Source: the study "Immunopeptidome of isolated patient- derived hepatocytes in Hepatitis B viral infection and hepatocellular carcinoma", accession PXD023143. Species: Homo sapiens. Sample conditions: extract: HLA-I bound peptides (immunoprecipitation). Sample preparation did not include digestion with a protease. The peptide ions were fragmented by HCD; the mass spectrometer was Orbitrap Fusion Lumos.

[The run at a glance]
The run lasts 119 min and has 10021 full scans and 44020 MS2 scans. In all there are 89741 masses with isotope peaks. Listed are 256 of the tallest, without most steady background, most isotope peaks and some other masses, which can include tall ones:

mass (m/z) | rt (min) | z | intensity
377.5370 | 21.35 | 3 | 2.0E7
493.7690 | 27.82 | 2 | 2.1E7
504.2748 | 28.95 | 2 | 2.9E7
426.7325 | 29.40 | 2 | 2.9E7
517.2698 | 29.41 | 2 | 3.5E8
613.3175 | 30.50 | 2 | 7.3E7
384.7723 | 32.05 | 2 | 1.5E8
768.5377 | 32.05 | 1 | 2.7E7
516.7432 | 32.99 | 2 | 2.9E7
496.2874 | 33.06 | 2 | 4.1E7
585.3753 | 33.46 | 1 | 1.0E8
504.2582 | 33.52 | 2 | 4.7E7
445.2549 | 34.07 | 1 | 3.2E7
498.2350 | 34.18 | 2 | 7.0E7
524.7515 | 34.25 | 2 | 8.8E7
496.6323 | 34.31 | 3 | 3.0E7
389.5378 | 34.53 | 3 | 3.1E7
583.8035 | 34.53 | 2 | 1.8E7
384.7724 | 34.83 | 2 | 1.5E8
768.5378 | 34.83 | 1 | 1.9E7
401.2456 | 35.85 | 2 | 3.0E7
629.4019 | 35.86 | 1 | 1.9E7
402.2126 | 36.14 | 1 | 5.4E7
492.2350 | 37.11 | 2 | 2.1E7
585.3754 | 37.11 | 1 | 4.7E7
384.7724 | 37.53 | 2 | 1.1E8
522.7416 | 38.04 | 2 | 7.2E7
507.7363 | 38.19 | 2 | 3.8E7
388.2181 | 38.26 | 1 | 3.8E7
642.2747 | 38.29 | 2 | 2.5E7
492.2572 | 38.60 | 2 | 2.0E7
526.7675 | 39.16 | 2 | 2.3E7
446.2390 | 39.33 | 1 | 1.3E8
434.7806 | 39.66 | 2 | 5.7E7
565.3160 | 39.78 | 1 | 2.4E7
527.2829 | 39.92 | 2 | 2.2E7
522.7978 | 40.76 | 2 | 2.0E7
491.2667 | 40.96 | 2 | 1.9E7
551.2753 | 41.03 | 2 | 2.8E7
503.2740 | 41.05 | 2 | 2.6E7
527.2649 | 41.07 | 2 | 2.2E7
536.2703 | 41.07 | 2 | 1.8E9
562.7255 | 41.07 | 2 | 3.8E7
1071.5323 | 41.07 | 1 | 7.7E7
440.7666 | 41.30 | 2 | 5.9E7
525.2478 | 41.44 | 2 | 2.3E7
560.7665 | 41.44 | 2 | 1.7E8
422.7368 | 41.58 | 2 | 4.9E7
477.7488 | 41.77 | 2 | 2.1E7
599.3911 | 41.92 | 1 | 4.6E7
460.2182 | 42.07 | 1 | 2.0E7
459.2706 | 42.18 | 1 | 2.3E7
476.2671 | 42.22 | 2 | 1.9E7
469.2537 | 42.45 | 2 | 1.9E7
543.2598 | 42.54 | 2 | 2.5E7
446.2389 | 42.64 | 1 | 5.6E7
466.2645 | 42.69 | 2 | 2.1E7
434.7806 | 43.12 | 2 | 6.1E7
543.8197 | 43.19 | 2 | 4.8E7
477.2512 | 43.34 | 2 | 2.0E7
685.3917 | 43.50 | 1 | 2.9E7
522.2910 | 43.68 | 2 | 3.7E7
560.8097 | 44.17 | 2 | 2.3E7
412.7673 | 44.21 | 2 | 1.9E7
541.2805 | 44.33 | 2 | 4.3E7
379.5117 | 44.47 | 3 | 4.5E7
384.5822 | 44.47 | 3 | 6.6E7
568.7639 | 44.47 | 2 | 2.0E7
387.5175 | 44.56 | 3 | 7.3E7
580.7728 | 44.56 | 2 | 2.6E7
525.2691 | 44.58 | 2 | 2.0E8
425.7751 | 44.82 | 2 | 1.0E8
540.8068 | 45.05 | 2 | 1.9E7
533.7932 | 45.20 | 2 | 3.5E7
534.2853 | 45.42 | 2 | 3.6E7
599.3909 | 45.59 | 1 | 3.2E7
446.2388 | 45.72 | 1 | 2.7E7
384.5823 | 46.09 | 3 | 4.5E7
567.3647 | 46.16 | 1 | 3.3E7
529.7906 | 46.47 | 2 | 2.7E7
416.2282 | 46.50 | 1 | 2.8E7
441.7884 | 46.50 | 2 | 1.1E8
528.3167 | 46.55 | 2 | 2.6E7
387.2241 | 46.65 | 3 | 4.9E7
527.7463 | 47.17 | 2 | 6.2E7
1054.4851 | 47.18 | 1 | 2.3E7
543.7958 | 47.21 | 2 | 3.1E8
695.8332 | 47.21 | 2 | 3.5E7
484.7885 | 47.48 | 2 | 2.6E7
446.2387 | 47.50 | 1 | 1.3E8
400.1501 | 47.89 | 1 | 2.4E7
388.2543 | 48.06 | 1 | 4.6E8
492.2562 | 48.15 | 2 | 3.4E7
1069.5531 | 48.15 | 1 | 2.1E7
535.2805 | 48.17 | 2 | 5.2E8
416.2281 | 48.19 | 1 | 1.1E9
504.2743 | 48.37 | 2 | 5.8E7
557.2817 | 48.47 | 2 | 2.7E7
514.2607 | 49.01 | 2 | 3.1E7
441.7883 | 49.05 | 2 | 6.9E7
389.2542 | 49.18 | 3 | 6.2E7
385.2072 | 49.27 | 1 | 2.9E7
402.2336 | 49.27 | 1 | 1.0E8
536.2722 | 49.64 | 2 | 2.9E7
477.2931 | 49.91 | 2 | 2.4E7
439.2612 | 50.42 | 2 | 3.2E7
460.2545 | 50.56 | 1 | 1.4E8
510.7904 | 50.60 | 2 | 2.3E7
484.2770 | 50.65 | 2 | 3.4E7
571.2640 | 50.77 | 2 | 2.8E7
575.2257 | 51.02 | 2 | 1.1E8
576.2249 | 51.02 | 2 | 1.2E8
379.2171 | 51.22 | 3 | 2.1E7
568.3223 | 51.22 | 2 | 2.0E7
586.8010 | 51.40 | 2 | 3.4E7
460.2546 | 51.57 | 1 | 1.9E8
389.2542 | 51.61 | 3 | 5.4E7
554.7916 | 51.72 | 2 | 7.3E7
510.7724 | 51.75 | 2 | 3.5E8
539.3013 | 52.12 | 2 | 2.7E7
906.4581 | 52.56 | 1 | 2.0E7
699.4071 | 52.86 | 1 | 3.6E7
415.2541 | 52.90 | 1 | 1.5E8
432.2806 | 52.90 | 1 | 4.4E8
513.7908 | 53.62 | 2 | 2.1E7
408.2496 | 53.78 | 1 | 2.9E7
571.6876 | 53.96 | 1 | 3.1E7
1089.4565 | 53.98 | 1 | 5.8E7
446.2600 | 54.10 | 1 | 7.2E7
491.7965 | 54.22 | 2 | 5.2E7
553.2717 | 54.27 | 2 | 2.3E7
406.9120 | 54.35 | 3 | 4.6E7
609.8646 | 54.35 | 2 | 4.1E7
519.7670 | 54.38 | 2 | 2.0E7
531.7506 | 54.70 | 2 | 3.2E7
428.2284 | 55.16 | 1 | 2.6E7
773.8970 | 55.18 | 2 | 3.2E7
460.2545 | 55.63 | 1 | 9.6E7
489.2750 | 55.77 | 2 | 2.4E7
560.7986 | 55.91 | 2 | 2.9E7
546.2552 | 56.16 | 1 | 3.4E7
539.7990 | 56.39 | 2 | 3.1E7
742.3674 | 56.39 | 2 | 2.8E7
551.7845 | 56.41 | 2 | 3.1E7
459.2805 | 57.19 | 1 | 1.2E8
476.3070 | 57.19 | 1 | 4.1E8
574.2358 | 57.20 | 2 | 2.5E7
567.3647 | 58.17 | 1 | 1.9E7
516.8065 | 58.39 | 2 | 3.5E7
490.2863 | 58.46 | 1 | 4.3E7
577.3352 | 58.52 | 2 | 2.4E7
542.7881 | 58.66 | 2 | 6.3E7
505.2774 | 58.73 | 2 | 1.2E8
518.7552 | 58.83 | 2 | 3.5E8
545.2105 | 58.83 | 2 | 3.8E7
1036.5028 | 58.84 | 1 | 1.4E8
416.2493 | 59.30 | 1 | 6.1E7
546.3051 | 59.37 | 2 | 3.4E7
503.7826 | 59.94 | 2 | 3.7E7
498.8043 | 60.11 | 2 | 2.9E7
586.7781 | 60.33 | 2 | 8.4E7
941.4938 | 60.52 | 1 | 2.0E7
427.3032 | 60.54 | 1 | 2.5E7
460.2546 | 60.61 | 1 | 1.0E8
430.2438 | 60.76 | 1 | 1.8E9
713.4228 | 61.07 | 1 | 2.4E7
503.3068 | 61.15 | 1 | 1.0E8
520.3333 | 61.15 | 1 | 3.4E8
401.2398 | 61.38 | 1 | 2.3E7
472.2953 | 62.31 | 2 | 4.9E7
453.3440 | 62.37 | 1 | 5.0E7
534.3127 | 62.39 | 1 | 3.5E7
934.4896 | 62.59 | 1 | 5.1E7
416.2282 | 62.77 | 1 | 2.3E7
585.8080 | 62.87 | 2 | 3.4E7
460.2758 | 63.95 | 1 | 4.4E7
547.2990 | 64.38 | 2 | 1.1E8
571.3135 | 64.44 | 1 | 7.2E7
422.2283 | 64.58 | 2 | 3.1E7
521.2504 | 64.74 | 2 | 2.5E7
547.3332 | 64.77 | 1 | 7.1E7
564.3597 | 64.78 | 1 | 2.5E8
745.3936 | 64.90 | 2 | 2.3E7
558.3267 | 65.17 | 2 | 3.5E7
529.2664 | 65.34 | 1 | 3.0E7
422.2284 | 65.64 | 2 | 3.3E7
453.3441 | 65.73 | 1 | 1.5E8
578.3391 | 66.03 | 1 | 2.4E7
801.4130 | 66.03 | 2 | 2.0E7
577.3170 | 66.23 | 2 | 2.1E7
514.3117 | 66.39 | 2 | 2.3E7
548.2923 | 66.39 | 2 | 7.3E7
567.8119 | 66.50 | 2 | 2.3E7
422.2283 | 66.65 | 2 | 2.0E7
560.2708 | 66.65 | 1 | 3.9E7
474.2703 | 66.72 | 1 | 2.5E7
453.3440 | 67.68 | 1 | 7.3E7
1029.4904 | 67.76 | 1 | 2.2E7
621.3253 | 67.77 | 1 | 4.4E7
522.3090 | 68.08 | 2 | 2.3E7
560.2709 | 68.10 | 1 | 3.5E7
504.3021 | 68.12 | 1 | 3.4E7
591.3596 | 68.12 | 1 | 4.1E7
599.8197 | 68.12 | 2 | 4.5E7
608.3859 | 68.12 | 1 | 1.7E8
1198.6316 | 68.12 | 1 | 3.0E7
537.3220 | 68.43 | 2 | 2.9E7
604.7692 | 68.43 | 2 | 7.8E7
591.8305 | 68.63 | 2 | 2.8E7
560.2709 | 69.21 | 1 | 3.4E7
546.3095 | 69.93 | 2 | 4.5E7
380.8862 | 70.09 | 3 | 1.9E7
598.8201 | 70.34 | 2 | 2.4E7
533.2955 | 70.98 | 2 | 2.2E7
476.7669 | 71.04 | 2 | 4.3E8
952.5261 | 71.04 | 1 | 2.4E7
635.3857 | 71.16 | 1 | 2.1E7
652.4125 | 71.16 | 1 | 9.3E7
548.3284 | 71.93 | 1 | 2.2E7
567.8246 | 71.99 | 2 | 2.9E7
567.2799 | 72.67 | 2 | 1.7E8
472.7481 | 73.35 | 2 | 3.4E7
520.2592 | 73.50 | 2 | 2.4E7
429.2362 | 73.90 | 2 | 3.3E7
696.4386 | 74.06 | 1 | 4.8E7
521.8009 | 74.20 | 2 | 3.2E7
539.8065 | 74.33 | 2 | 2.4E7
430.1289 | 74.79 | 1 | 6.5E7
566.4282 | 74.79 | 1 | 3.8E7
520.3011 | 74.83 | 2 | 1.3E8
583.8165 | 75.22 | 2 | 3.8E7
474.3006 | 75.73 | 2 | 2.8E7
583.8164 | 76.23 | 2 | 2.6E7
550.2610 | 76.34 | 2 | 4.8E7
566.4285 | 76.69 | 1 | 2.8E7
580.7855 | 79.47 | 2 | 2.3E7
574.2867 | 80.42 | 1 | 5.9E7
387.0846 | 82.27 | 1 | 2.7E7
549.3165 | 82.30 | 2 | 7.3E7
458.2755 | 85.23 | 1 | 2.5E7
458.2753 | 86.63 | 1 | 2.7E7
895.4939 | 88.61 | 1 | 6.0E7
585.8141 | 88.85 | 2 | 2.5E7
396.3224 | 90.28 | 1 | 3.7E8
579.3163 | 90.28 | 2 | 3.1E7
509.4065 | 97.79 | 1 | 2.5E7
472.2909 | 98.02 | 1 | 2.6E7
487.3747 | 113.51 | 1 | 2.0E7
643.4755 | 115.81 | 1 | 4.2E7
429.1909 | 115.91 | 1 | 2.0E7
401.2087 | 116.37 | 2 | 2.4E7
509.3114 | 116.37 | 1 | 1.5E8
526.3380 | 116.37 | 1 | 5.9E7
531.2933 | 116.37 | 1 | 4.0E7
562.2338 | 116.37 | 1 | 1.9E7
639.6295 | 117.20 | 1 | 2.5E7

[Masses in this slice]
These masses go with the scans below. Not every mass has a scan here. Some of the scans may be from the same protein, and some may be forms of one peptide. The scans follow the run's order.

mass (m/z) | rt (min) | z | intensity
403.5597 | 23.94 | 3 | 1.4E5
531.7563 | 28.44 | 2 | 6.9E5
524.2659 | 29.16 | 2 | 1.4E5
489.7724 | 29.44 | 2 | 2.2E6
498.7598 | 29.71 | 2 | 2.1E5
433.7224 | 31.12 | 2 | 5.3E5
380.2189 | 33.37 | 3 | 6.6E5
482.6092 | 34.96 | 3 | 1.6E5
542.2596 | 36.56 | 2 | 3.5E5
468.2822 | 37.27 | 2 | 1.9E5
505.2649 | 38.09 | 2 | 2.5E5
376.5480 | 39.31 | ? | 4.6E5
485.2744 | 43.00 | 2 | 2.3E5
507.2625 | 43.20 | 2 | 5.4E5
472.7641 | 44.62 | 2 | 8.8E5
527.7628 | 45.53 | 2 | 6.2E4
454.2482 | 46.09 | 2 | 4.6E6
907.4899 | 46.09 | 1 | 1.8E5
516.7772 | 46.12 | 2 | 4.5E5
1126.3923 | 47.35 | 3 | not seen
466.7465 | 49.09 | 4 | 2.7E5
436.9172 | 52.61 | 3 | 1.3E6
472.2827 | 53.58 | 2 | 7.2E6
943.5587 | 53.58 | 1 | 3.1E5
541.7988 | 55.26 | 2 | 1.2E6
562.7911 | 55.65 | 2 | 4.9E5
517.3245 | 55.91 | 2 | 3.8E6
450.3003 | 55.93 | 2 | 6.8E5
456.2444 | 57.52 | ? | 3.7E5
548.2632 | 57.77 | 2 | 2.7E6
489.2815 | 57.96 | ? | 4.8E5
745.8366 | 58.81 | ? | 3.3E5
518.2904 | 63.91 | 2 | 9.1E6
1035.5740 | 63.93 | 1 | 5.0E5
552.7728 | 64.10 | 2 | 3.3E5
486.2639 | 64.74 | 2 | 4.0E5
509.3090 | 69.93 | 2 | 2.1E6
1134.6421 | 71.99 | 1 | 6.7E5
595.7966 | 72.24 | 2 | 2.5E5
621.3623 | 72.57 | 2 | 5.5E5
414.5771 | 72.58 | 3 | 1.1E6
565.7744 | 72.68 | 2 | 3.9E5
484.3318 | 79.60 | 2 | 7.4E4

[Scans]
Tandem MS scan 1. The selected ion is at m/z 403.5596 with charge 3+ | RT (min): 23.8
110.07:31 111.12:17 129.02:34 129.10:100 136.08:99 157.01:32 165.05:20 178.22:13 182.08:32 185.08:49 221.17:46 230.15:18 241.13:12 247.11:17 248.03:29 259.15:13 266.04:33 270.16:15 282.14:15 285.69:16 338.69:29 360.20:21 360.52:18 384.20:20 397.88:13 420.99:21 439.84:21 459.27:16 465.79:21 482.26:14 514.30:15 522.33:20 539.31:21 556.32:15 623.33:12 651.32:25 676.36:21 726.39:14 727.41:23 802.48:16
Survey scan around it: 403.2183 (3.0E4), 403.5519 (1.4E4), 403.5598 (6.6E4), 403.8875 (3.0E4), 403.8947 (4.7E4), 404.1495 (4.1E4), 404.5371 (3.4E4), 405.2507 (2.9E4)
Fragment assignments:
y1 +Y 182.08
y4 +TKA 482.26
b6 727.41
b9^2 +TKA 514.30
parent-NH3^3 397.88
Y immonium 136.08
Putative IDs:
1. RKALEETKAY | 60%

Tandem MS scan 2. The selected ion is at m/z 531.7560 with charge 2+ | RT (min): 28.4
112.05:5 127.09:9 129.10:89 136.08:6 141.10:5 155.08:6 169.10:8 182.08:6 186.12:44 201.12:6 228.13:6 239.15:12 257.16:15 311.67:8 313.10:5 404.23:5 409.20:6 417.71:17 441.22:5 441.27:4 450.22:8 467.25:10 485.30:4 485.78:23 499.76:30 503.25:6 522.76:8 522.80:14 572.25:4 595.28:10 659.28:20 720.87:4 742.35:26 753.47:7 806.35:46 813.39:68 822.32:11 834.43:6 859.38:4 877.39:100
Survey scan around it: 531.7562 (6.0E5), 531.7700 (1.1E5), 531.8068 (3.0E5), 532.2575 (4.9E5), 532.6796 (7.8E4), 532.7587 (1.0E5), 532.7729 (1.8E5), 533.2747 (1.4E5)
Fragment assignments:
y1 +Y 182.08
y4 +RM(ox)S 572.25
y5 +S 659.28
y6 +F 806.35
y7 +A 877.39
y8^2 +K 503.25
b2 +GK 186.12
b3 +A 257.16
b4 +F 404.23
b8^2 441.22
y5-CH4SO 595.28
y6-CH4SO 742.35
y7-CH4SO 813.39
y7-H2O 859.38
b2-NH3 169.10
b3-H2O 239.15
parent-CH4SO^2 499.76
Y immonium 136.08
Putative IDs:
1. GKAFSRM(ox)SY | 99%

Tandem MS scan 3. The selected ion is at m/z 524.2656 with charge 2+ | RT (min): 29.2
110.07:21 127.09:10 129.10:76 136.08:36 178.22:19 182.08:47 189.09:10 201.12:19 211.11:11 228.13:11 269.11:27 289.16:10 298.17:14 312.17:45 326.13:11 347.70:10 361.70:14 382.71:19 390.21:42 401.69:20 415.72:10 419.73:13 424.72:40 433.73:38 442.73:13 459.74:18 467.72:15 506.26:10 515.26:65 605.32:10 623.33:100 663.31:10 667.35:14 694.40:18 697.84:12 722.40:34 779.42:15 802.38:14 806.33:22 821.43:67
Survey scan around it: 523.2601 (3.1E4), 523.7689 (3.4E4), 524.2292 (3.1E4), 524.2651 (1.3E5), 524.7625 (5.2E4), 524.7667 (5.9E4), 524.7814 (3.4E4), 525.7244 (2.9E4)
Fragment assignments:
y1 +Y 182.08
y2 +S 269.11
y3 +G 326.13
y6 +THV 663.31
y8^2 +VR 459.74
b5 623.33
b5^2 312.17
b6 +V 722.40
b6^2 361.70
b7 +G 779.42
b7^2 390.21
b8^2 +S 433.73
y7-NH3 802.38
y7-NH3^2 401.69
b2-H2O 211.11
b5-H2O 605.32
b8-H2O^2 424.72
a2 201.12
a6 694.40
parent-H2O^2 515.26
H immonium 110.07
Y immonium 136.08
Putative IDs:
1. EVRTHVGSY | 95%

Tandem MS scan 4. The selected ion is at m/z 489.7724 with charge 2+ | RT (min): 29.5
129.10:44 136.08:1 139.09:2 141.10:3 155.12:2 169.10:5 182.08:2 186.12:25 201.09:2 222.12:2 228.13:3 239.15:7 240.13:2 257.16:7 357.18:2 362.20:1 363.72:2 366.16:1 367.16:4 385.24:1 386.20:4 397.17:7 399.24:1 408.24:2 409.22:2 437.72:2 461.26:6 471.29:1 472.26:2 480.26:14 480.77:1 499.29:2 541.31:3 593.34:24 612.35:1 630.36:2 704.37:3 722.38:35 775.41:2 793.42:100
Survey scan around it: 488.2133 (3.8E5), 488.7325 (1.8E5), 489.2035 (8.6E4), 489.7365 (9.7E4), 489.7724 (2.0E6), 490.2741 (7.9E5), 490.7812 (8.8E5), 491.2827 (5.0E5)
Fragment assignments:
y1 +Y 182.08
y3 +RA 409.22
y4 +A 480.26
y5 +I 593.34
y6 +E 722.38
y7 +A 793.42
y8^2 +K 461.26
b2 +GK 186.12
b3 +A 257.16
b4 +E 386.20
b5 +I 499.29
b7^2 +AR 363.72
b8^2 +A 399.24
y6-H2O 704.37
y7-H2O 775.41
b2-NH3 169.10
b3-H2O 239.15
b3-NH3 240.13
a5 471.29
parent-H2O^2 480.77
int AE 201.09
Y immonium 136.08
Putative IDs:
1. GKAEIARAY | 99%

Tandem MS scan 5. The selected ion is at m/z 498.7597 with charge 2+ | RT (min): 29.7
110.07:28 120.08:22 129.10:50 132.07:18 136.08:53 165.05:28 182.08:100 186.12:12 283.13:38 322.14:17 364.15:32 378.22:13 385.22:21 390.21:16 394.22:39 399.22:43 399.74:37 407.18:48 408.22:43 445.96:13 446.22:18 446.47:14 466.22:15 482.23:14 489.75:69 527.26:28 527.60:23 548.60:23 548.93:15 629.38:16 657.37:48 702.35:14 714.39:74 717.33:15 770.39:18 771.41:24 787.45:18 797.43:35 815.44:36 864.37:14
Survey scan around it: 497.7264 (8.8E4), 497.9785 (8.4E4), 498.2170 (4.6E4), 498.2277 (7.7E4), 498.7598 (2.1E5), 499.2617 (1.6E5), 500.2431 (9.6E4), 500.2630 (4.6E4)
Fragment assignments:
y1 +Y 182.08
y2 +T 283.13
b2 +GK 186.12
b6 657.37
b7 +G 714.39
b8 +T 815.44
b8^2 408.22
y3-H2O 322.14
b8-H2O 797.43
b8-H2O^2 399.22
a6 629.38
a8 787.45
parent-H2O^2 489.75
Y immonium 136.08
Putative IDs:
1. GKRDSLGTY | 99%

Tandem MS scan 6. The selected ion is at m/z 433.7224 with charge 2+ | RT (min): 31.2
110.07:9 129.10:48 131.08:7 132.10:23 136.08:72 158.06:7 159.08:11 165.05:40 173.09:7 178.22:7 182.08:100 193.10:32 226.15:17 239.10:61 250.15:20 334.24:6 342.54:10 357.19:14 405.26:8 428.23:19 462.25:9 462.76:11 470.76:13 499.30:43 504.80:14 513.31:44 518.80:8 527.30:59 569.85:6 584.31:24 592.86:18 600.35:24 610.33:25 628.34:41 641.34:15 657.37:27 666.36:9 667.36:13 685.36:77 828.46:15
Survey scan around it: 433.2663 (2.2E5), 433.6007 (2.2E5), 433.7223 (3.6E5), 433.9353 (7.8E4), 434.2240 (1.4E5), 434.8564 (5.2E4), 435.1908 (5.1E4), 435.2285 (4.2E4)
Fragment assignments:
y1 +Y 182.08
y2 +G 239.10
y6 666.36
b3 +AER 357.19
b4 +A 428.23
b6 +VT 628.34
b7 +G 685.36
b6-H2O 610.33
b7-H2O 667.36
a2 173.09
a6 600.35
a7 657.37
int TG-CO 131.08
int TG 159.08
Y immonium 136.08
Putative IDs:
1. AERAVTGY | 99%

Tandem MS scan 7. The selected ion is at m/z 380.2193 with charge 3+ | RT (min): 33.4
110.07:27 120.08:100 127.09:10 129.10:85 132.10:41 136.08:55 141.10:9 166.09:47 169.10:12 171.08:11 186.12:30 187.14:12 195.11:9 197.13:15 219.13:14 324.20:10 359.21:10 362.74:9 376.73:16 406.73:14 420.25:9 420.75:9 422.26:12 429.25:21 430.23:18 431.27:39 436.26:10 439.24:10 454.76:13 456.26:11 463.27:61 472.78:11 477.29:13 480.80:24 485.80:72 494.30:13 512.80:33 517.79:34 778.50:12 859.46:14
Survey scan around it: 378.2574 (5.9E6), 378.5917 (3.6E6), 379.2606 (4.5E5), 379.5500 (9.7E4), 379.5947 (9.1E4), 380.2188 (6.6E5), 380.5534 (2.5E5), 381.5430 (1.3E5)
Fragment assignments:
y1 +L 132.10
y2 +S 219.13
y4 +KF 494.30
y6 +KR 778.50
y7^2 +M(ox) 463.27
y8^2 +V 512.80
y7-CH4SO^2 431.27
y7-NH3^2 454.76
y8-CH4SO^2 480.80
a2 186.12
F immonium 120.08
Putative IDs:
1. NVM(ox)KRKFSL | 99%

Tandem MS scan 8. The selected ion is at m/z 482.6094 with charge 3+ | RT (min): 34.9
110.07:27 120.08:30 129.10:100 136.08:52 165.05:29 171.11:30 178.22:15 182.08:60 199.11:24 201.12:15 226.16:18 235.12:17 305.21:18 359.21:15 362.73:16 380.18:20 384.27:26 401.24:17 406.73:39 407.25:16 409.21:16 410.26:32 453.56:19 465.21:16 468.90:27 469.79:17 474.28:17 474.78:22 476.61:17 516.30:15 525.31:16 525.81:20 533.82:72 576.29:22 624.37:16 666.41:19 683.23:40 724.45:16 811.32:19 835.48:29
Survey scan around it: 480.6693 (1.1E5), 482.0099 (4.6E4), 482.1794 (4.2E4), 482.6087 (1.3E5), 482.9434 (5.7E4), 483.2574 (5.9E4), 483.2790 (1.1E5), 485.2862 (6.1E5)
Fragment assignments:
y1 +Y 182.08
y3 +PT 380.18
b3 +RKV 384.27
b5^2 +PK 305.21
b6 +D 724.45
b6^2 362.73
b8^2 +LT 469.79
b9^2 +Q 533.82
b7-H2O^2 410.26
b9-NH3^2 525.31
parent-H2O^3 476.61
Y immonium 136.08
b9-NH3^2+i 525.81
Putative IDs:
1. RKVPKDLTQPTY | 99%

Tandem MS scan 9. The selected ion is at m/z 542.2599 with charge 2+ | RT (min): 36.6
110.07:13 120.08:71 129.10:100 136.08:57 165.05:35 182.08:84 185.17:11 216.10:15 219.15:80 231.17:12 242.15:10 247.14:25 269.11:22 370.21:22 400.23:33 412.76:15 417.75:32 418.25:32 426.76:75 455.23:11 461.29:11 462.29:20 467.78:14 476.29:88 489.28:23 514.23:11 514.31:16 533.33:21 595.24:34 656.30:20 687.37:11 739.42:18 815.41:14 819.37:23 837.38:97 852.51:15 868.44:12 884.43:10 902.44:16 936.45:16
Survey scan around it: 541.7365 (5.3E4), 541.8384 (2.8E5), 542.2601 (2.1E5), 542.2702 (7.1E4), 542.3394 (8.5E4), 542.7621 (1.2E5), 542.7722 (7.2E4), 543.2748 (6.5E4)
Fragment assignments:
y1 +Y 182.08
y2 +S 269.11
y6 595.24
y8 +KN 837.38
y9 +V 936.45
b2 +FV 247.14
b4 +KN 489.28
b8 815.41
b9 +S 902.44
y8-H2O 819.37
b9-H2O 884.43
a2 219.15
a4 461.29
int KNPD 455.23
F immonium 120.08
Y immonium 136.08
Putative IDs:
1. FVKNPDGGSY | 99%

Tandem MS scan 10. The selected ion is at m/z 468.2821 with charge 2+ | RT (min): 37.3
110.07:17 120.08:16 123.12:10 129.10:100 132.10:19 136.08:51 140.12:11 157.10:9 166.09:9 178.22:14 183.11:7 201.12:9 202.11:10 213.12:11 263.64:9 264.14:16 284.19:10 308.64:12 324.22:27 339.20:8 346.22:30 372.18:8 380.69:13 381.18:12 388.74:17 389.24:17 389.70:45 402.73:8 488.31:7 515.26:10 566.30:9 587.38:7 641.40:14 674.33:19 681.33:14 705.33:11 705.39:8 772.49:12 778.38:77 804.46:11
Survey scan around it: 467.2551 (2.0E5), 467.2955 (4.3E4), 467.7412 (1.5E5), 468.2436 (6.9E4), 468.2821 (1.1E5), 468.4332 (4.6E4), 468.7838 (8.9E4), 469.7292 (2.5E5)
Fragment assignments:
y1 +L 132.10
y4 +KEV 488.31
y5 +V 587.38
y7 +GK 772.49
b6 705.39
b7 +V 804.46
b7^2 402.73
Y immonium 136.08
Putative IDs:
1. YGKVKEVL | 98%

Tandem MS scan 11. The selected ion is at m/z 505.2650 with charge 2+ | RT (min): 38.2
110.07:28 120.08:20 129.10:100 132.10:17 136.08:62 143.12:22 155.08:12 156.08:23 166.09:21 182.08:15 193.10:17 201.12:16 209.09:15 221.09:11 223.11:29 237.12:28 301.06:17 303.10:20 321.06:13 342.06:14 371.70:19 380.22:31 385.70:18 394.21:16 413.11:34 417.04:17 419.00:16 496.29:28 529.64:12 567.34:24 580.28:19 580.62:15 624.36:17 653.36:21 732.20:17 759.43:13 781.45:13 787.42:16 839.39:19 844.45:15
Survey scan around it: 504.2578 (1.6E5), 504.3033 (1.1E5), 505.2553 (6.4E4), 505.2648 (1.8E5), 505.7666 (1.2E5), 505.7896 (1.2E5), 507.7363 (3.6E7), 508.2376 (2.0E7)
Fragment assignments:
y1 +F 166.09
y2 +G 223.11
b5 567.34
b6 +G 624.36
b7 +Y 787.42
b7^2 394.21
b8 +G 844.45
b7-NH3^2 385.70
a7 759.43
F immonium 120.08
Y immonium 136.08
Putative IDs:
1. RKGPQGYGF | 99%

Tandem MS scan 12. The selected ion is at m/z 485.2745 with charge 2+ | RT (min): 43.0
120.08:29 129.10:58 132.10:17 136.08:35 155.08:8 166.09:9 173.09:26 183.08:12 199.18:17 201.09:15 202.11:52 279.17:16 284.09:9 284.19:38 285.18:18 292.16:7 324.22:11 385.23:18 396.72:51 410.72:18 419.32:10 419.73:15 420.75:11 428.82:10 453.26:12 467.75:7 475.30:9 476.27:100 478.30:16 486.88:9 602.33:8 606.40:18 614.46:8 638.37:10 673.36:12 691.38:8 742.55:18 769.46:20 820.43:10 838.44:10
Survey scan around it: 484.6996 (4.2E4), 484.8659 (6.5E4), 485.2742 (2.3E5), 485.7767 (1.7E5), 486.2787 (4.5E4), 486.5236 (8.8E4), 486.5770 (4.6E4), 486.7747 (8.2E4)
Fragment assignments:
y1 +L 132.10
y2 +F 279.17
y4 +KA 478.30
y5 +K 606.40
y6 +Y 769.46
y6^2 385.23
y7^2 +A 420.75
b2 +EA 201.09
b6 691.38
b7 +F 838.44
b7^2 419.73
b2-H2O 183.08
b5-H2O 602.33
b6-H2O 673.36
b7-H2O 820.43
b7-H2O^2 410.72
a2 173.09
parent-H2O^2 476.27
int YK 292.16
int KKAF 475.30
F immonium 120.08
Y immonium 136.08
Putative IDs:
1. EAYKKAFL | 99%

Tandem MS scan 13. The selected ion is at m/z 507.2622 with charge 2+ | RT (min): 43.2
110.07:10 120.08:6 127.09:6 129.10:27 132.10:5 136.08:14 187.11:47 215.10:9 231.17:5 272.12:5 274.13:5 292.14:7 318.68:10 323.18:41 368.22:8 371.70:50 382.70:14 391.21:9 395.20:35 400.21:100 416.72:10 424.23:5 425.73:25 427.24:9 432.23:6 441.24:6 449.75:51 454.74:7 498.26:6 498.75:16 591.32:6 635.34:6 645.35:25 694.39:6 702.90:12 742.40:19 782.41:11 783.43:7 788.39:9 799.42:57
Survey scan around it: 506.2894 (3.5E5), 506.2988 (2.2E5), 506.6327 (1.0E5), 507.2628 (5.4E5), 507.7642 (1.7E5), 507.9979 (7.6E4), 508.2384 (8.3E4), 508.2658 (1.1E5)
Fragment assignments:
y3 +GRY 395.20
y5 +HI 645.35
y5^2 323.18
y6 +P 742.40
y6^2 371.70
y7 +G 799.42
y7^2 400.21
y8^2 +V 449.75
b2 +DV 215.10
b3 +G 272.12
b8^2 416.72
a2 187.11
parent-H2O^2 498.26
parent-NH3^2 498.75
int GPH 292.14
int VGPH 391.21
H immonium 110.07
Y immonium 136.08
Putative IDs:
1. DVGPHIGRY | 99%

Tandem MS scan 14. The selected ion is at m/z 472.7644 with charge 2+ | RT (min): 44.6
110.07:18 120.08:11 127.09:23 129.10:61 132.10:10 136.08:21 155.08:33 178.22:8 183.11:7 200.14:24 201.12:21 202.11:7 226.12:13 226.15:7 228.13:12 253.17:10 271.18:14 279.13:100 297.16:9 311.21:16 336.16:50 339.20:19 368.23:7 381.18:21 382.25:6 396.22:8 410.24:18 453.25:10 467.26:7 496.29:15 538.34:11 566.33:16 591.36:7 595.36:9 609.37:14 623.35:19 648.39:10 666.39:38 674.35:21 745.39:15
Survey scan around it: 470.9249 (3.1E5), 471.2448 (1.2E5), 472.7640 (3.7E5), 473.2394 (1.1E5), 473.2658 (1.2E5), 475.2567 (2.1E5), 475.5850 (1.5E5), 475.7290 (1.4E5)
Fragment assignments:
y2 +PY 279.13
y3 +G 336.16
y7 674.35
y8 +A 745.39
b2 +AK 200.14
b3 +A 271.18
b4 +P 368.23
b6 +GA 496.29
b7 +I 609.37
b8 +G 666.39
b2-NH3 183.11
b3-H2O 253.17
b7-H2O 591.36
b8-H2O 648.39
int PG-CO 127.09
int PG 155.08
int APG 226.12
int APGA 297.16
int PGAI 339.20
int PGAIG 396.22
Y immonium 136.08
Putative IDs:
1. AKAPGAIGPY | 99%

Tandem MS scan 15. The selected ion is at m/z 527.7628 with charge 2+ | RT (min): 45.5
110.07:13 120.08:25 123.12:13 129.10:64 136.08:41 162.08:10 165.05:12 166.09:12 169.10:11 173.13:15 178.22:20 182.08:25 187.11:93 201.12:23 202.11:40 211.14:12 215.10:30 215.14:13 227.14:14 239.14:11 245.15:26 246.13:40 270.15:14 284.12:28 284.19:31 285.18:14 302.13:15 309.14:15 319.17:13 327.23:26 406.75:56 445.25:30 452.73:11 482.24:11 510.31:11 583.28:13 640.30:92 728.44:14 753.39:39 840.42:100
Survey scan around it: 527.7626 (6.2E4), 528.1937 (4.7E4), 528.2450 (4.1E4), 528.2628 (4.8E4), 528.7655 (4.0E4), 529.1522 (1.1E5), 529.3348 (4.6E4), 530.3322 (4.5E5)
Fragment assignments:
y3 +GSR 319.17
y4 +Y 482.24
y5 +T 583.28
y6 +G 640.30
y7 +L 753.39
y8 +S 840.42
b2 +DV 215.10
b3 +S 302.13
b3-H2O 284.12
a2 187.11
int SL-CO 173.13
int SL 201.12
Y immonium 136.08
Putative IDs:
1. DVSLGTYGSR | 99%

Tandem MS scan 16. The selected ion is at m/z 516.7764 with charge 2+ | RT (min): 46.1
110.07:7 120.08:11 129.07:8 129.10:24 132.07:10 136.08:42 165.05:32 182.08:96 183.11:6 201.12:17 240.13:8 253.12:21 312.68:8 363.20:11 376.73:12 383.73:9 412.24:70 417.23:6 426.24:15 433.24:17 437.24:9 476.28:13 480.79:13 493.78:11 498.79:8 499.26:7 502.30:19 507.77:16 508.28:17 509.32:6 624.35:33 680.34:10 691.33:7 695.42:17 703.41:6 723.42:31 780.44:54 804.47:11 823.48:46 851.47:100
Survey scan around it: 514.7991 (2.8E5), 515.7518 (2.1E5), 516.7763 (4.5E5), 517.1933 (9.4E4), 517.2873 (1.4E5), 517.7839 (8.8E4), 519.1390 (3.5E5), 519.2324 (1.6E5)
Fragment assignments:
y1 +Y 182.08
y2 +A 253.12
y6 680.34
b2 +(pyro)-QK 240.13
b4 +LR 509.32
b5 +D 624.35
b5^2 312.68
b6 +V 723.42
b7 +G 780.44
b8 +A 851.47
b8^2 426.24
b8-H2O^2 417.23
a6 695.42
a8 823.48
parent-H2O^2 507.77
int GA 129.07
Y immonium 136.08
parent-H2O^2+i 508.28
Putative IDs:
1. (pyro)-QKLRDVGAY | 99%

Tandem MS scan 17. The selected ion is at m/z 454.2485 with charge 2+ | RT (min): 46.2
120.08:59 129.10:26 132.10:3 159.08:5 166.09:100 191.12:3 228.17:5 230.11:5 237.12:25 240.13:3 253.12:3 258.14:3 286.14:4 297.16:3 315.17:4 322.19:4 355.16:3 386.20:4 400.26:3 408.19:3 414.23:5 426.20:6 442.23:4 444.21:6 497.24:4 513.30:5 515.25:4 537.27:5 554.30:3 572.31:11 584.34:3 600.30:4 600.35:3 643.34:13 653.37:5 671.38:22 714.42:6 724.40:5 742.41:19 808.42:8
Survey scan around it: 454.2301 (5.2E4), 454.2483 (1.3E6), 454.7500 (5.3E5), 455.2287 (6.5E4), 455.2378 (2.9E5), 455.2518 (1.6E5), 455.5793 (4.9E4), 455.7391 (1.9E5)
Fragment assignments:
y1 +F 166.09
y2 +A 237.12
y8 808.42
b2 +VK 228.17
b4 +EG 414.23
b5 +V 513.30
b7 +SA 671.38
b8 +A 742.41
b7-H2O 653.37
b8-H2O 724.40
a8 714.42
int SA 159.08
int SAA 230.11
int KE-H2O 240.13
int KE 258.14
int EGV 286.14
int KEG-H2O 297.16
int KEG 315.17
F immonium 120.08
Putative IDs:
1. VKEGVSAAF | 98%

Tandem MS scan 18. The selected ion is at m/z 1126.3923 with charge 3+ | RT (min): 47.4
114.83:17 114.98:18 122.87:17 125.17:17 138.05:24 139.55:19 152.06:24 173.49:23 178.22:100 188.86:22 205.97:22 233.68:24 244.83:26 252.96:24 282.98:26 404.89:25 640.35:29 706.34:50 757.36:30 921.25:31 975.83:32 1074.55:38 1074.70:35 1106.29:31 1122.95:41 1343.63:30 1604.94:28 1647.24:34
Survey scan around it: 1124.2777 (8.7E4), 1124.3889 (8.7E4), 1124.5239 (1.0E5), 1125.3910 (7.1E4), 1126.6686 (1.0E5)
Fragment assignments: nothing assigned
Putative IDs: no confident match

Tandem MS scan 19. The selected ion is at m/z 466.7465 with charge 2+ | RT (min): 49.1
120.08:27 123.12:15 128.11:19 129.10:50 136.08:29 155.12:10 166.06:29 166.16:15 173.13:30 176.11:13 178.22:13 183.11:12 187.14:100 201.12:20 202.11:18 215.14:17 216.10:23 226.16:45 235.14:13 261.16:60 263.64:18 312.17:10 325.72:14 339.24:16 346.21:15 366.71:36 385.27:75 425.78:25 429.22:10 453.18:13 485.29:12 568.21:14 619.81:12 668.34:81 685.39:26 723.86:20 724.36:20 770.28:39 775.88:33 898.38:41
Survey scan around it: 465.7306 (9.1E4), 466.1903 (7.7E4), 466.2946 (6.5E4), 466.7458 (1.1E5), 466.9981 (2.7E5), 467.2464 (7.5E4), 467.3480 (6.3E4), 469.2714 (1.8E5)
Fragment assignments: nothing assigned
Putative IDs: not identified

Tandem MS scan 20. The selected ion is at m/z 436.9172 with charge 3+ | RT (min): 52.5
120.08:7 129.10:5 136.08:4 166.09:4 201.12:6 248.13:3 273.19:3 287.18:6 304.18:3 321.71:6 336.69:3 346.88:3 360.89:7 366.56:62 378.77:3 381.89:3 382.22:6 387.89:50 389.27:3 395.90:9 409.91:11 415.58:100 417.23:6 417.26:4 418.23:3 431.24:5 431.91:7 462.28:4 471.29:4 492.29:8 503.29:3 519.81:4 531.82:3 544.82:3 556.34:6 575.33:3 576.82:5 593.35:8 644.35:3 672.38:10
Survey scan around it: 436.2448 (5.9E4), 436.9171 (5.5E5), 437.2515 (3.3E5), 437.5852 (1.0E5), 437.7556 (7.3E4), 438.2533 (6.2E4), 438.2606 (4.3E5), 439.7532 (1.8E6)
Fragment assignments:
y1 +F 166.09
y4 +GLR 492.29
y8^2 503.29
y9^2 +F 576.82
b2 +RF 304.18
b3 +I 417.26
b4^2 +R 287.18
y5-CH4SO 575.33
y6-CH4SO 672.38
y8-CH4SO^2 471.29
y9-CH4SO^2 544.82
b4-NH3 556.34
a3 389.27
parent-CH4SO^3 415.58
parent-NH3^3 431.24
F immonium 120.08
Putative IDs:
1. RFIRPM(ox)GLRF | 90%

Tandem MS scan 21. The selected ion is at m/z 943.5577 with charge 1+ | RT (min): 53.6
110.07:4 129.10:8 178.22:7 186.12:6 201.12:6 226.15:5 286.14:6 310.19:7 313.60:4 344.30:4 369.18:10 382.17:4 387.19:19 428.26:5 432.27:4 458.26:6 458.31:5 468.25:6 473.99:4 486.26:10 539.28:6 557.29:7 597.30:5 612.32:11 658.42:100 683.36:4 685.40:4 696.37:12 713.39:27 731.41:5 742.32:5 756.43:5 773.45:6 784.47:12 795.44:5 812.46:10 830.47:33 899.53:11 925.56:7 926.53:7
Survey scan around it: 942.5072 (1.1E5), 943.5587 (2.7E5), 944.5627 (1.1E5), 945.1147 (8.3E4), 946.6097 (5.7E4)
Fragment assignments:
y4 458.31
y6 +TV 658.42
y7 +D 773.45
b3 +VAD 286.14
b4 +T 387.19
b5 +V 486.26
b6 +A 557.29
b7 +R 713.39
b8 +V 812.46
y7-NH3 756.43
b4-H2O 369.18
b5-H2O 468.25
b6-H2O 539.28
b7-NH3 696.37
b8-NH3 795.44
a5 458.26
a7 685.40
a8 784.47
parent-NH3 926.53
int TV 201.12
int TVAR 428.26
Putative IDs:
1. VADTVARVL | 99%

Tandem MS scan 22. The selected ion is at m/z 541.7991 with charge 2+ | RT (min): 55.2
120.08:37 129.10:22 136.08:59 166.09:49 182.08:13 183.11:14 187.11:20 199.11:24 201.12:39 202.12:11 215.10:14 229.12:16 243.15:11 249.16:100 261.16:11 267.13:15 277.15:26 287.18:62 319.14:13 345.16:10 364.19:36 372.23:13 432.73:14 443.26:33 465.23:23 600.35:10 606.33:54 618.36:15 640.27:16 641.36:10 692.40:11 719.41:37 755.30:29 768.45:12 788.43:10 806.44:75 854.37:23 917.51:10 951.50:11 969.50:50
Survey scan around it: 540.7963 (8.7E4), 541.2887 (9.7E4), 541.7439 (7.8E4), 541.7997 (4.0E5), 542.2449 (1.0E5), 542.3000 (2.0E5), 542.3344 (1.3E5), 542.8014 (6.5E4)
Fragment assignments:
y1 +F 166.09
y2 +T 267.13
y3 +P 364.19
y4 +T 465.23
y6 +KV 692.40
y7 +N 806.44
y8 +Y 969.50
b2 +IY 277.15
b5 +NKV 618.36
b6 +T 719.41
b8 +PT 917.51
y7-H2O 788.43
y8-H2O 951.50
b5-H2O 600.35
a2 249.16
int VT-H2O 183.11
int TP 199.11
int VT 201.12
int NK 243.15
int NKVT 443.26
F immonium 120.08
Y immonium 136.08
Putative IDs:
1. IYNKVTPTF | 99%

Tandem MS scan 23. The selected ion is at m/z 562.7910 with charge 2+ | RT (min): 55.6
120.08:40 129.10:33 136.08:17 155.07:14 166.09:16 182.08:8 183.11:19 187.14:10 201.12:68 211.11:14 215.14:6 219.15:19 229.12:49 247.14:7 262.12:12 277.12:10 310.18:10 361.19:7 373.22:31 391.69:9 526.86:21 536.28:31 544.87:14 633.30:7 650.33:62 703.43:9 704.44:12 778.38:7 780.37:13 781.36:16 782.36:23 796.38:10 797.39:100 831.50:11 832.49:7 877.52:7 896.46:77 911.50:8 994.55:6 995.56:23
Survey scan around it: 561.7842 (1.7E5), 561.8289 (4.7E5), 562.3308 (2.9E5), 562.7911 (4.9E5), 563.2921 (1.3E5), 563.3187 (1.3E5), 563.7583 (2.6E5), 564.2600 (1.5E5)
Fragment assignments:
y3 +PTR 373.22
y4 +Y 536.28
y5 +N 650.33
y6 +F 797.39
y7 +V 896.46
b2 +EV 229.12
y5-NH3 633.30
y6-NH3 780.37
b2-H2O 211.11
b3-H2O 310.18
a2 201.12
int VF-CO 219.15
int VF 247.14
int FN 262.12
int VFN 361.19
F immonium 120.08
Y immonium 136.08
Putative IDs:
1. EVVFNYPTR | 99%

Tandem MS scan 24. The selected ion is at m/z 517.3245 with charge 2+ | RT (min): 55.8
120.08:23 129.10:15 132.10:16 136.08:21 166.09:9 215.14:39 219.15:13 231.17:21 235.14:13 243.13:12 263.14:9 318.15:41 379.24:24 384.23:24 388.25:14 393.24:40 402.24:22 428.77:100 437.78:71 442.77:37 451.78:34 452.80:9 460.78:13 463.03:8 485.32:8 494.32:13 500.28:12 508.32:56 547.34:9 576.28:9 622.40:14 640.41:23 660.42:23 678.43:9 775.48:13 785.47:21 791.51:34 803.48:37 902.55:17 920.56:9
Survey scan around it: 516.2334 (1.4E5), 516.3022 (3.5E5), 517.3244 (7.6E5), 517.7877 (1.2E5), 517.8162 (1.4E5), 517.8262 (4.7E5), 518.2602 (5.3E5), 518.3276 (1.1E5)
Fragment assignments:
y1 +L 132.10
y2 +V 231.17
y5 +RKY 678.43
y6 +I 791.51
y7^2 +I 452.80
b2 +EI 243.13
b5 +IRK 640.41
b6 +Y 803.48
b6^2 402.24
b7 +V 902.55
b7^2 451.78
b5-H2O 622.40
b6-H2O 785.47
b6-H2O^2 393.24
b7-H2O^2 442.77
a2 215.14
a6 775.48
parent-H2O^2 508.32
int YV-CO 235.14
int YV 263.14
int RKYV 547.34
Y immonium 136.08
Putative IDs:
1. EIIRKYVL | 60%
2. ELLRKYVL | 35%
The I/L forms fit the peaks equally well.

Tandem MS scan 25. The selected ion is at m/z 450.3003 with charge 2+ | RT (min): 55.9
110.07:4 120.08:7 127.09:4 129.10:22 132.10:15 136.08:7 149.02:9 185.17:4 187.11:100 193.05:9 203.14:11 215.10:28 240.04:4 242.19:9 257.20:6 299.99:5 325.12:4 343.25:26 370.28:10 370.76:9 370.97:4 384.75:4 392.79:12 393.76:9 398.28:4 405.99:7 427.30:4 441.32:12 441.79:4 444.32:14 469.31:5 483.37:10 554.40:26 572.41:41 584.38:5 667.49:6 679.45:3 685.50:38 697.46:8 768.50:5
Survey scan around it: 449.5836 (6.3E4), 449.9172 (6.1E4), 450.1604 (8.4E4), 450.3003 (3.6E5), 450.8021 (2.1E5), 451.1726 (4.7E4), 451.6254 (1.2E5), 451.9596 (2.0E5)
Fragment assignments:
y1 +L 132.10
y2 +A 203.14
y4 +KL 444.32
y5 +K 572.41
y6 +I 685.50
y6^2 343.25
y7^2 +V 392.79
b2 +DV 215.10
b5 +IKK 584.38
b6 +L 697.46
b7 +A 768.50
b7^2 384.75
b6-H2O 679.45
a2 187.11
parent-NH3^2 441.79
int IK 242.19
int KK 257.20
int IKK 370.28
int KKLA 441.32
int IKKL 483.37
Putative IDs:
1. DVIKKLAL | 99%

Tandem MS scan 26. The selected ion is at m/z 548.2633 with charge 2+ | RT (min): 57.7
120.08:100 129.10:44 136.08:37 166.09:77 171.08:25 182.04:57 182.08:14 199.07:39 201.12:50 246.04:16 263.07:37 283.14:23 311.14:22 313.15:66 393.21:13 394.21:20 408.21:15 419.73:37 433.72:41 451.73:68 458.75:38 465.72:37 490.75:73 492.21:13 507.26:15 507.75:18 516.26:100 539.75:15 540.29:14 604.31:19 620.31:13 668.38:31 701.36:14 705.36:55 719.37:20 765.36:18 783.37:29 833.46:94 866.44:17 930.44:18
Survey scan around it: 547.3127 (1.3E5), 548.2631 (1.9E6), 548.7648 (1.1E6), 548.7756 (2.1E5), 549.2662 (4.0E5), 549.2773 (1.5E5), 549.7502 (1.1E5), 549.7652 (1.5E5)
Fragment assignments:
y1 +F 166.09
y2 +F 313.15
y4 +KY 604.31
y5 +T 705.36
y6 +K 833.46
y7^2 +M(ox) 490.75
b2 +DM(ox) 263.07
b4 +KT 492.21
b5 +K 620.31
b6 +Y 783.37
b7 +F 930.44
b7^2 465.72
y7-CH4SO^2 458.75
b2-CH4SO 199.07
b6-CH4SO 719.37
b6-H2O 765.36
b7-CH4SO 866.44
parent-CH4SO^2 516.26
parent-NH3^2 539.75
int YF-CO 283.14
int YF 311.14
int TKY 393.21
F immonium 120.08
Y immonium 136.08
Putative IDs:
1. DM(ox)KTKYFF | 99%

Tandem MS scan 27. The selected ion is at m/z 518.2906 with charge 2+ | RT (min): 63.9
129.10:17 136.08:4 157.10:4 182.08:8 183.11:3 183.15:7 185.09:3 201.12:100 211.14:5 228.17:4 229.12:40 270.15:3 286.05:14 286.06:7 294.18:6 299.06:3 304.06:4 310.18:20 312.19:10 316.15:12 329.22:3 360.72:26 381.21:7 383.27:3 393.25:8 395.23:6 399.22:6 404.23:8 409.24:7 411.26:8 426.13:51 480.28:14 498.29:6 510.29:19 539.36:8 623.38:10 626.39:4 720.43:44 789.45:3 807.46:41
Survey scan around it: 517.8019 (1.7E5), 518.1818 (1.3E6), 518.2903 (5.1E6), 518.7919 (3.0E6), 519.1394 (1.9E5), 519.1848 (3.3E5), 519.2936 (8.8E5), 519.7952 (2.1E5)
Fragment assignments:
y1 +Y 182.08
y2 +K 310.18
y3 +V 409.24
y4 +T 510.29
y5 +I 623.38
y5^2 312.19
y6 +P 720.43
y6^2 360.72
y7 +S 807.46
y7^2 404.23
b2 +DL 229.12
b3 +S 316.15
y7-H2O 789.45
y7-H2O^2 395.23
a2 201.12
int SP-CO 157.10
int PI-CO 183.15
int SP 185.09
int PI 211.14
int VK 228.17
int TVK 329.22
int SPIT 399.22
int LSPI 411.26
int PITVK 539.36
Y immonium 136.08
Putative IDs:
1. DLSPITVKY | 99%

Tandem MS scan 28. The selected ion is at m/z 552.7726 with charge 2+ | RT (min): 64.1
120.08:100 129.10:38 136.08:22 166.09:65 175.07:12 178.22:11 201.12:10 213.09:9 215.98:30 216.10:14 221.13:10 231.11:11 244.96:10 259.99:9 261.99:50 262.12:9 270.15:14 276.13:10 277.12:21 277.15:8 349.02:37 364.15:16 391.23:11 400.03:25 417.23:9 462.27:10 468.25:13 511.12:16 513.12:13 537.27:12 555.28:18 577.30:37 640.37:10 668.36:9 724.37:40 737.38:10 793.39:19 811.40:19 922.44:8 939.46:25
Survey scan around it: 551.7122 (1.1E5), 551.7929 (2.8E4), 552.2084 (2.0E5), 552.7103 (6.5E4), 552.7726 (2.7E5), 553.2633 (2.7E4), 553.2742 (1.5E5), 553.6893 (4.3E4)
Fragment assignments:
y1 +F 166.09
b3 +KYV 391.23
b4 +A 462.27
b5 +D 577.30
b6 +F 724.37
b7 +S 811.40
b8 +Q 939.46
y2-H2O 276.13
y2-NH3 277.12
y3-NH3 364.15
b7-H2O 793.39
b8-NH3 922.44
int SQ 216.10
F immonium 120.08
Y immonium 136.08
Putative IDs:
1. KYVADFSQF | 99%

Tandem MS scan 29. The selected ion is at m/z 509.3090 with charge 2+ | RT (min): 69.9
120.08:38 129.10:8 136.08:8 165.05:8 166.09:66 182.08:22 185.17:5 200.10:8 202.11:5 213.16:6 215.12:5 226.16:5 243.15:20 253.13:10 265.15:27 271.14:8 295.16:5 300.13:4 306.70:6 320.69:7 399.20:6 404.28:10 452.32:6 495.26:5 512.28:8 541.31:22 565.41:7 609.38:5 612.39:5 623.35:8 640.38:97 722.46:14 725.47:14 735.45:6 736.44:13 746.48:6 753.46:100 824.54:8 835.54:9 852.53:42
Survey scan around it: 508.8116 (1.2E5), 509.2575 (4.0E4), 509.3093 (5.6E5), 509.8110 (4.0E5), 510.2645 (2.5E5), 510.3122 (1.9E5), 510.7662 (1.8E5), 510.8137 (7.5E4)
Fragment assignments:
y1 +F 166.09
y2 +V 265.15
b5 541.31
b6 +V 640.38
b6^2 320.69
b7 +L 753.46
b8 +V 852.53
b6-NH3 623.35
b7-H2O 735.45
b7-NH3 736.44
a6 612.39
a7 725.47
a8 824.54
int VL-CO 185.17
int VL 213.16
int NGQ 300.13
int NGQV 399.20
F immonium 120.08
Putative IDs:
1. KLNGQVLVF | 99%

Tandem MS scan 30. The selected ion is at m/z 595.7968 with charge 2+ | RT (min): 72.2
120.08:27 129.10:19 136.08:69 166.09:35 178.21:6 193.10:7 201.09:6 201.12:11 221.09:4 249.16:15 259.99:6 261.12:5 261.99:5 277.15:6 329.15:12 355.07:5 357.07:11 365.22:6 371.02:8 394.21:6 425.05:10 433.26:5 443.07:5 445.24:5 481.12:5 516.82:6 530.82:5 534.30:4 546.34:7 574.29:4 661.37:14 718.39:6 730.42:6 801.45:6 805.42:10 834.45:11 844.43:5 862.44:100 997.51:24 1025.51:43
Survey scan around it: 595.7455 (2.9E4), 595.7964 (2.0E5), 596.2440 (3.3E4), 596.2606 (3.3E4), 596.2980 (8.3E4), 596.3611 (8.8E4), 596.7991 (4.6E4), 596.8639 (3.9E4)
Fragment assignments:
y1 +F 166.09
y2 +Y 329.15
b3 +RYI 433.26
b4 +L 546.34
b5 +D 661.37
b6 +G 718.39
b7 +S 805.42
b8 +G 862.44
b9 +Y 1025.51
b7-H2O^2 394.21
b8-H2O 844.43
a8 834.45
a9 997.51
int GY-CO 193.10
int GY 221.09
int YI-CO 249.16
int YI 277.15
F immonium 120.08
Y immonium 136.08
Putative IDs:
1. RYILDGSGYF | 99%

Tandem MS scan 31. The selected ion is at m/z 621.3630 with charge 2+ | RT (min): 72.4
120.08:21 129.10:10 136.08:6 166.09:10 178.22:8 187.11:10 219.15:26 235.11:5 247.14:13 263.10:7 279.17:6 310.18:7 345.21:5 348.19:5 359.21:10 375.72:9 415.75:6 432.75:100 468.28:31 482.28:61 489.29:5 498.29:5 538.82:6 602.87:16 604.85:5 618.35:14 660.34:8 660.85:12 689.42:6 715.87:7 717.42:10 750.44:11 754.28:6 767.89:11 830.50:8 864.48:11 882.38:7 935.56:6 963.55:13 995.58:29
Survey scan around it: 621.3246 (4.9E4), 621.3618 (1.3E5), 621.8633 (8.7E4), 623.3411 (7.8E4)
Fragment assignments:
y1 +F 166.09
y2 +L 279.17
y8 995.58
y8^2 498.29
b2 +VF 247.14
b6 750.44
b6^2 375.72
b7 +N 864.48
b7^2 432.75
b8 +V 963.55
b8^2 482.28
b9^2 +L 538.82
a2 219.15
a8 935.56
int PRLHN 618.35
int PRLHNV 717.42
F immonium 120.08
Putative IDs:
1. VFPRLHNVLF | 90%

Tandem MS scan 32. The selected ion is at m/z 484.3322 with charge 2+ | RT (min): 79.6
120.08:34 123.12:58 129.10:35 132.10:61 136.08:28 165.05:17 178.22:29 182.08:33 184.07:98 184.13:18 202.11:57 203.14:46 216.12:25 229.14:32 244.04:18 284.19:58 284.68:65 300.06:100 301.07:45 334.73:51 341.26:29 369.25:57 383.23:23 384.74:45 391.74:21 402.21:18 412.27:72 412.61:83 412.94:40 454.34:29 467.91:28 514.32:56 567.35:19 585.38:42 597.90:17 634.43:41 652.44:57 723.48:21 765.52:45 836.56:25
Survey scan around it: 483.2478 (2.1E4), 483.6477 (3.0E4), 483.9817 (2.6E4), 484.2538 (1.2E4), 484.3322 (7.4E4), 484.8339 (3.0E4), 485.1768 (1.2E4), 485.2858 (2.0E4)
Fragment assignments:
y1 +L 132.10
y2 +A 203.14
y5 +PTL 514.32
b3 +IKV 341.26
b4 +I 454.34
b6 +PT 652.44
b7 +L 765.52
b8 +A 836.56
b6-H2O 634.43
int PTLA 383.23
Putative IDs:
1. IKVIPTLAL | 99%

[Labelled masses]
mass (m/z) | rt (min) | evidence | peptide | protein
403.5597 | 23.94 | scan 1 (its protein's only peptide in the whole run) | RKALEETKAY (uncertain) | ABI1, if the peptide is right (rests on one peptide)
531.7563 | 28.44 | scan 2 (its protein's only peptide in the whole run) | GKAFSRM(ox)SY | ZNF12 (rests on one peptide)
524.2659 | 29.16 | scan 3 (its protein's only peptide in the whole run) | EVRTHVGSY | GRSF1 (rests on one peptide)
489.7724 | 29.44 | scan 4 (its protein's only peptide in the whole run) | GKAEIARAY | DNAJC25 (rests on one peptide)
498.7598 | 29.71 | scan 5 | GKRDSLGTY | TNKS1BP1
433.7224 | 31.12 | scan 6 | AERAVTGY | PLEC (or a close relative)
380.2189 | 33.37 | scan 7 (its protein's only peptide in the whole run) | NVM(ox)KRKFSL | SVIL (rests on one peptide)
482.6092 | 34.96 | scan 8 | RKVPKDLTQPTY | ERGIC1
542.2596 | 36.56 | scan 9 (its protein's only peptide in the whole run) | FVKNPDGGSY | OASL (rests on one peptide)
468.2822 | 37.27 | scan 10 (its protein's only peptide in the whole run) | YGKVKEVL | STK11 (rests on one peptide)
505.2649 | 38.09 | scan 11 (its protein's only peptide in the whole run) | RKGPQGYGF | NHERF2 (rests on one peptide)
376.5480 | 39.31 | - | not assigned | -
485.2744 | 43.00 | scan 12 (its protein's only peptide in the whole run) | EAYKKAFL | SPART (rests on one peptide)
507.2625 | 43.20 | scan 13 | DVGPHIGRY | NRP1
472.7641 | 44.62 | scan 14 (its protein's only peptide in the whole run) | AKAPGAIGPY | RIDA (rests on one peptide)
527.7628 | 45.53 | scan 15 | DVSLGTYGSR | TNKS1BP1
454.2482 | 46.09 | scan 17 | VKEGVSAAF | BZW1
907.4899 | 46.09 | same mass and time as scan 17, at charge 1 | VKEGVSAAF | BZW1
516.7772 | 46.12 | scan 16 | (pyro)-QKLRDVGAY | PLEC
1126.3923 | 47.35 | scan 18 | not assigned | -
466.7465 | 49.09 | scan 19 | not assigned | -
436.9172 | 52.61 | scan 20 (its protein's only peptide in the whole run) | RFIRPM(ox)GLRF | NSA2 (rests on one peptide)
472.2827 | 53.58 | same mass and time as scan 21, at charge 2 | VADTVARVL | PLK2
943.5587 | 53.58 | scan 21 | VADTVARVL | PLK2
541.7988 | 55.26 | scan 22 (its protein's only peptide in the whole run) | IYNKVTPTF | SPRED1 (rests on one peptide)
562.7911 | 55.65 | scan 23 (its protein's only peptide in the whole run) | EVVFNYPTR | ABCB4 (or a close relative) (rests on one peptide)
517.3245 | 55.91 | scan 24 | EIIRKYVL (I or L uncertain) | EXOC3 (or a close relative)
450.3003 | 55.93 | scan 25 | DVIKKLAL | VPS13A
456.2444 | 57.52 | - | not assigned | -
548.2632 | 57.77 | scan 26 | DM(ox)KTKYFF | SPCS3
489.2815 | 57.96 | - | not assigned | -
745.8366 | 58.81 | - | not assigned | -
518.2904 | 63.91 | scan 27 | DLSPITVKY | ERGIC1
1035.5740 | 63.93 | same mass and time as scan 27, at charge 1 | DLSPITVKY | ERGIC1
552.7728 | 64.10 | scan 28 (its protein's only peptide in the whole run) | KYVADFSQF | KCNJ15 (rests on one peptide)
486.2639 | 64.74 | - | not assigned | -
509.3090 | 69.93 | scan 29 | KLNGQVLVF | SF3A1
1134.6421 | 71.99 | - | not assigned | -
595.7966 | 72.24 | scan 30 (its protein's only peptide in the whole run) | RYILDGSGYF | ADI1 (rests on one peptide)
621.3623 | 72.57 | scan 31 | VFPRLHNVLF | URB2
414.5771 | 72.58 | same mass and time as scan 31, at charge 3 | VFPRLHNVLF | URB2
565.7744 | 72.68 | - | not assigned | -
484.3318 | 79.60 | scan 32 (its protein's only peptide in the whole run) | IKVIPTLAL | TXNDC9 (rests on one peptide)

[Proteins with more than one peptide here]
- Scans 5 and 15: 2 peptides of 182 kDa tankyrase-1-binding protein (TNKS1BP1, Q9C0C2). These scans cover residues 868-876 and 934-943 of its 1729 residues.
- Scans 6 and 16: 2 peptides of Plectin (PLEC, Q15149). These scans cover residues 2907-2914 and 4560-4568 of its 4684 residues. 1 of the peptides could also come from a close relative.
- Scans 8 and 27: 2 peptides of Endoplasmic reticulum-Golgi intermediate compartment protein 1 (ERGIC1, Q969X5). These scans cover residues 12-23 and 234-242 of its 290 residues.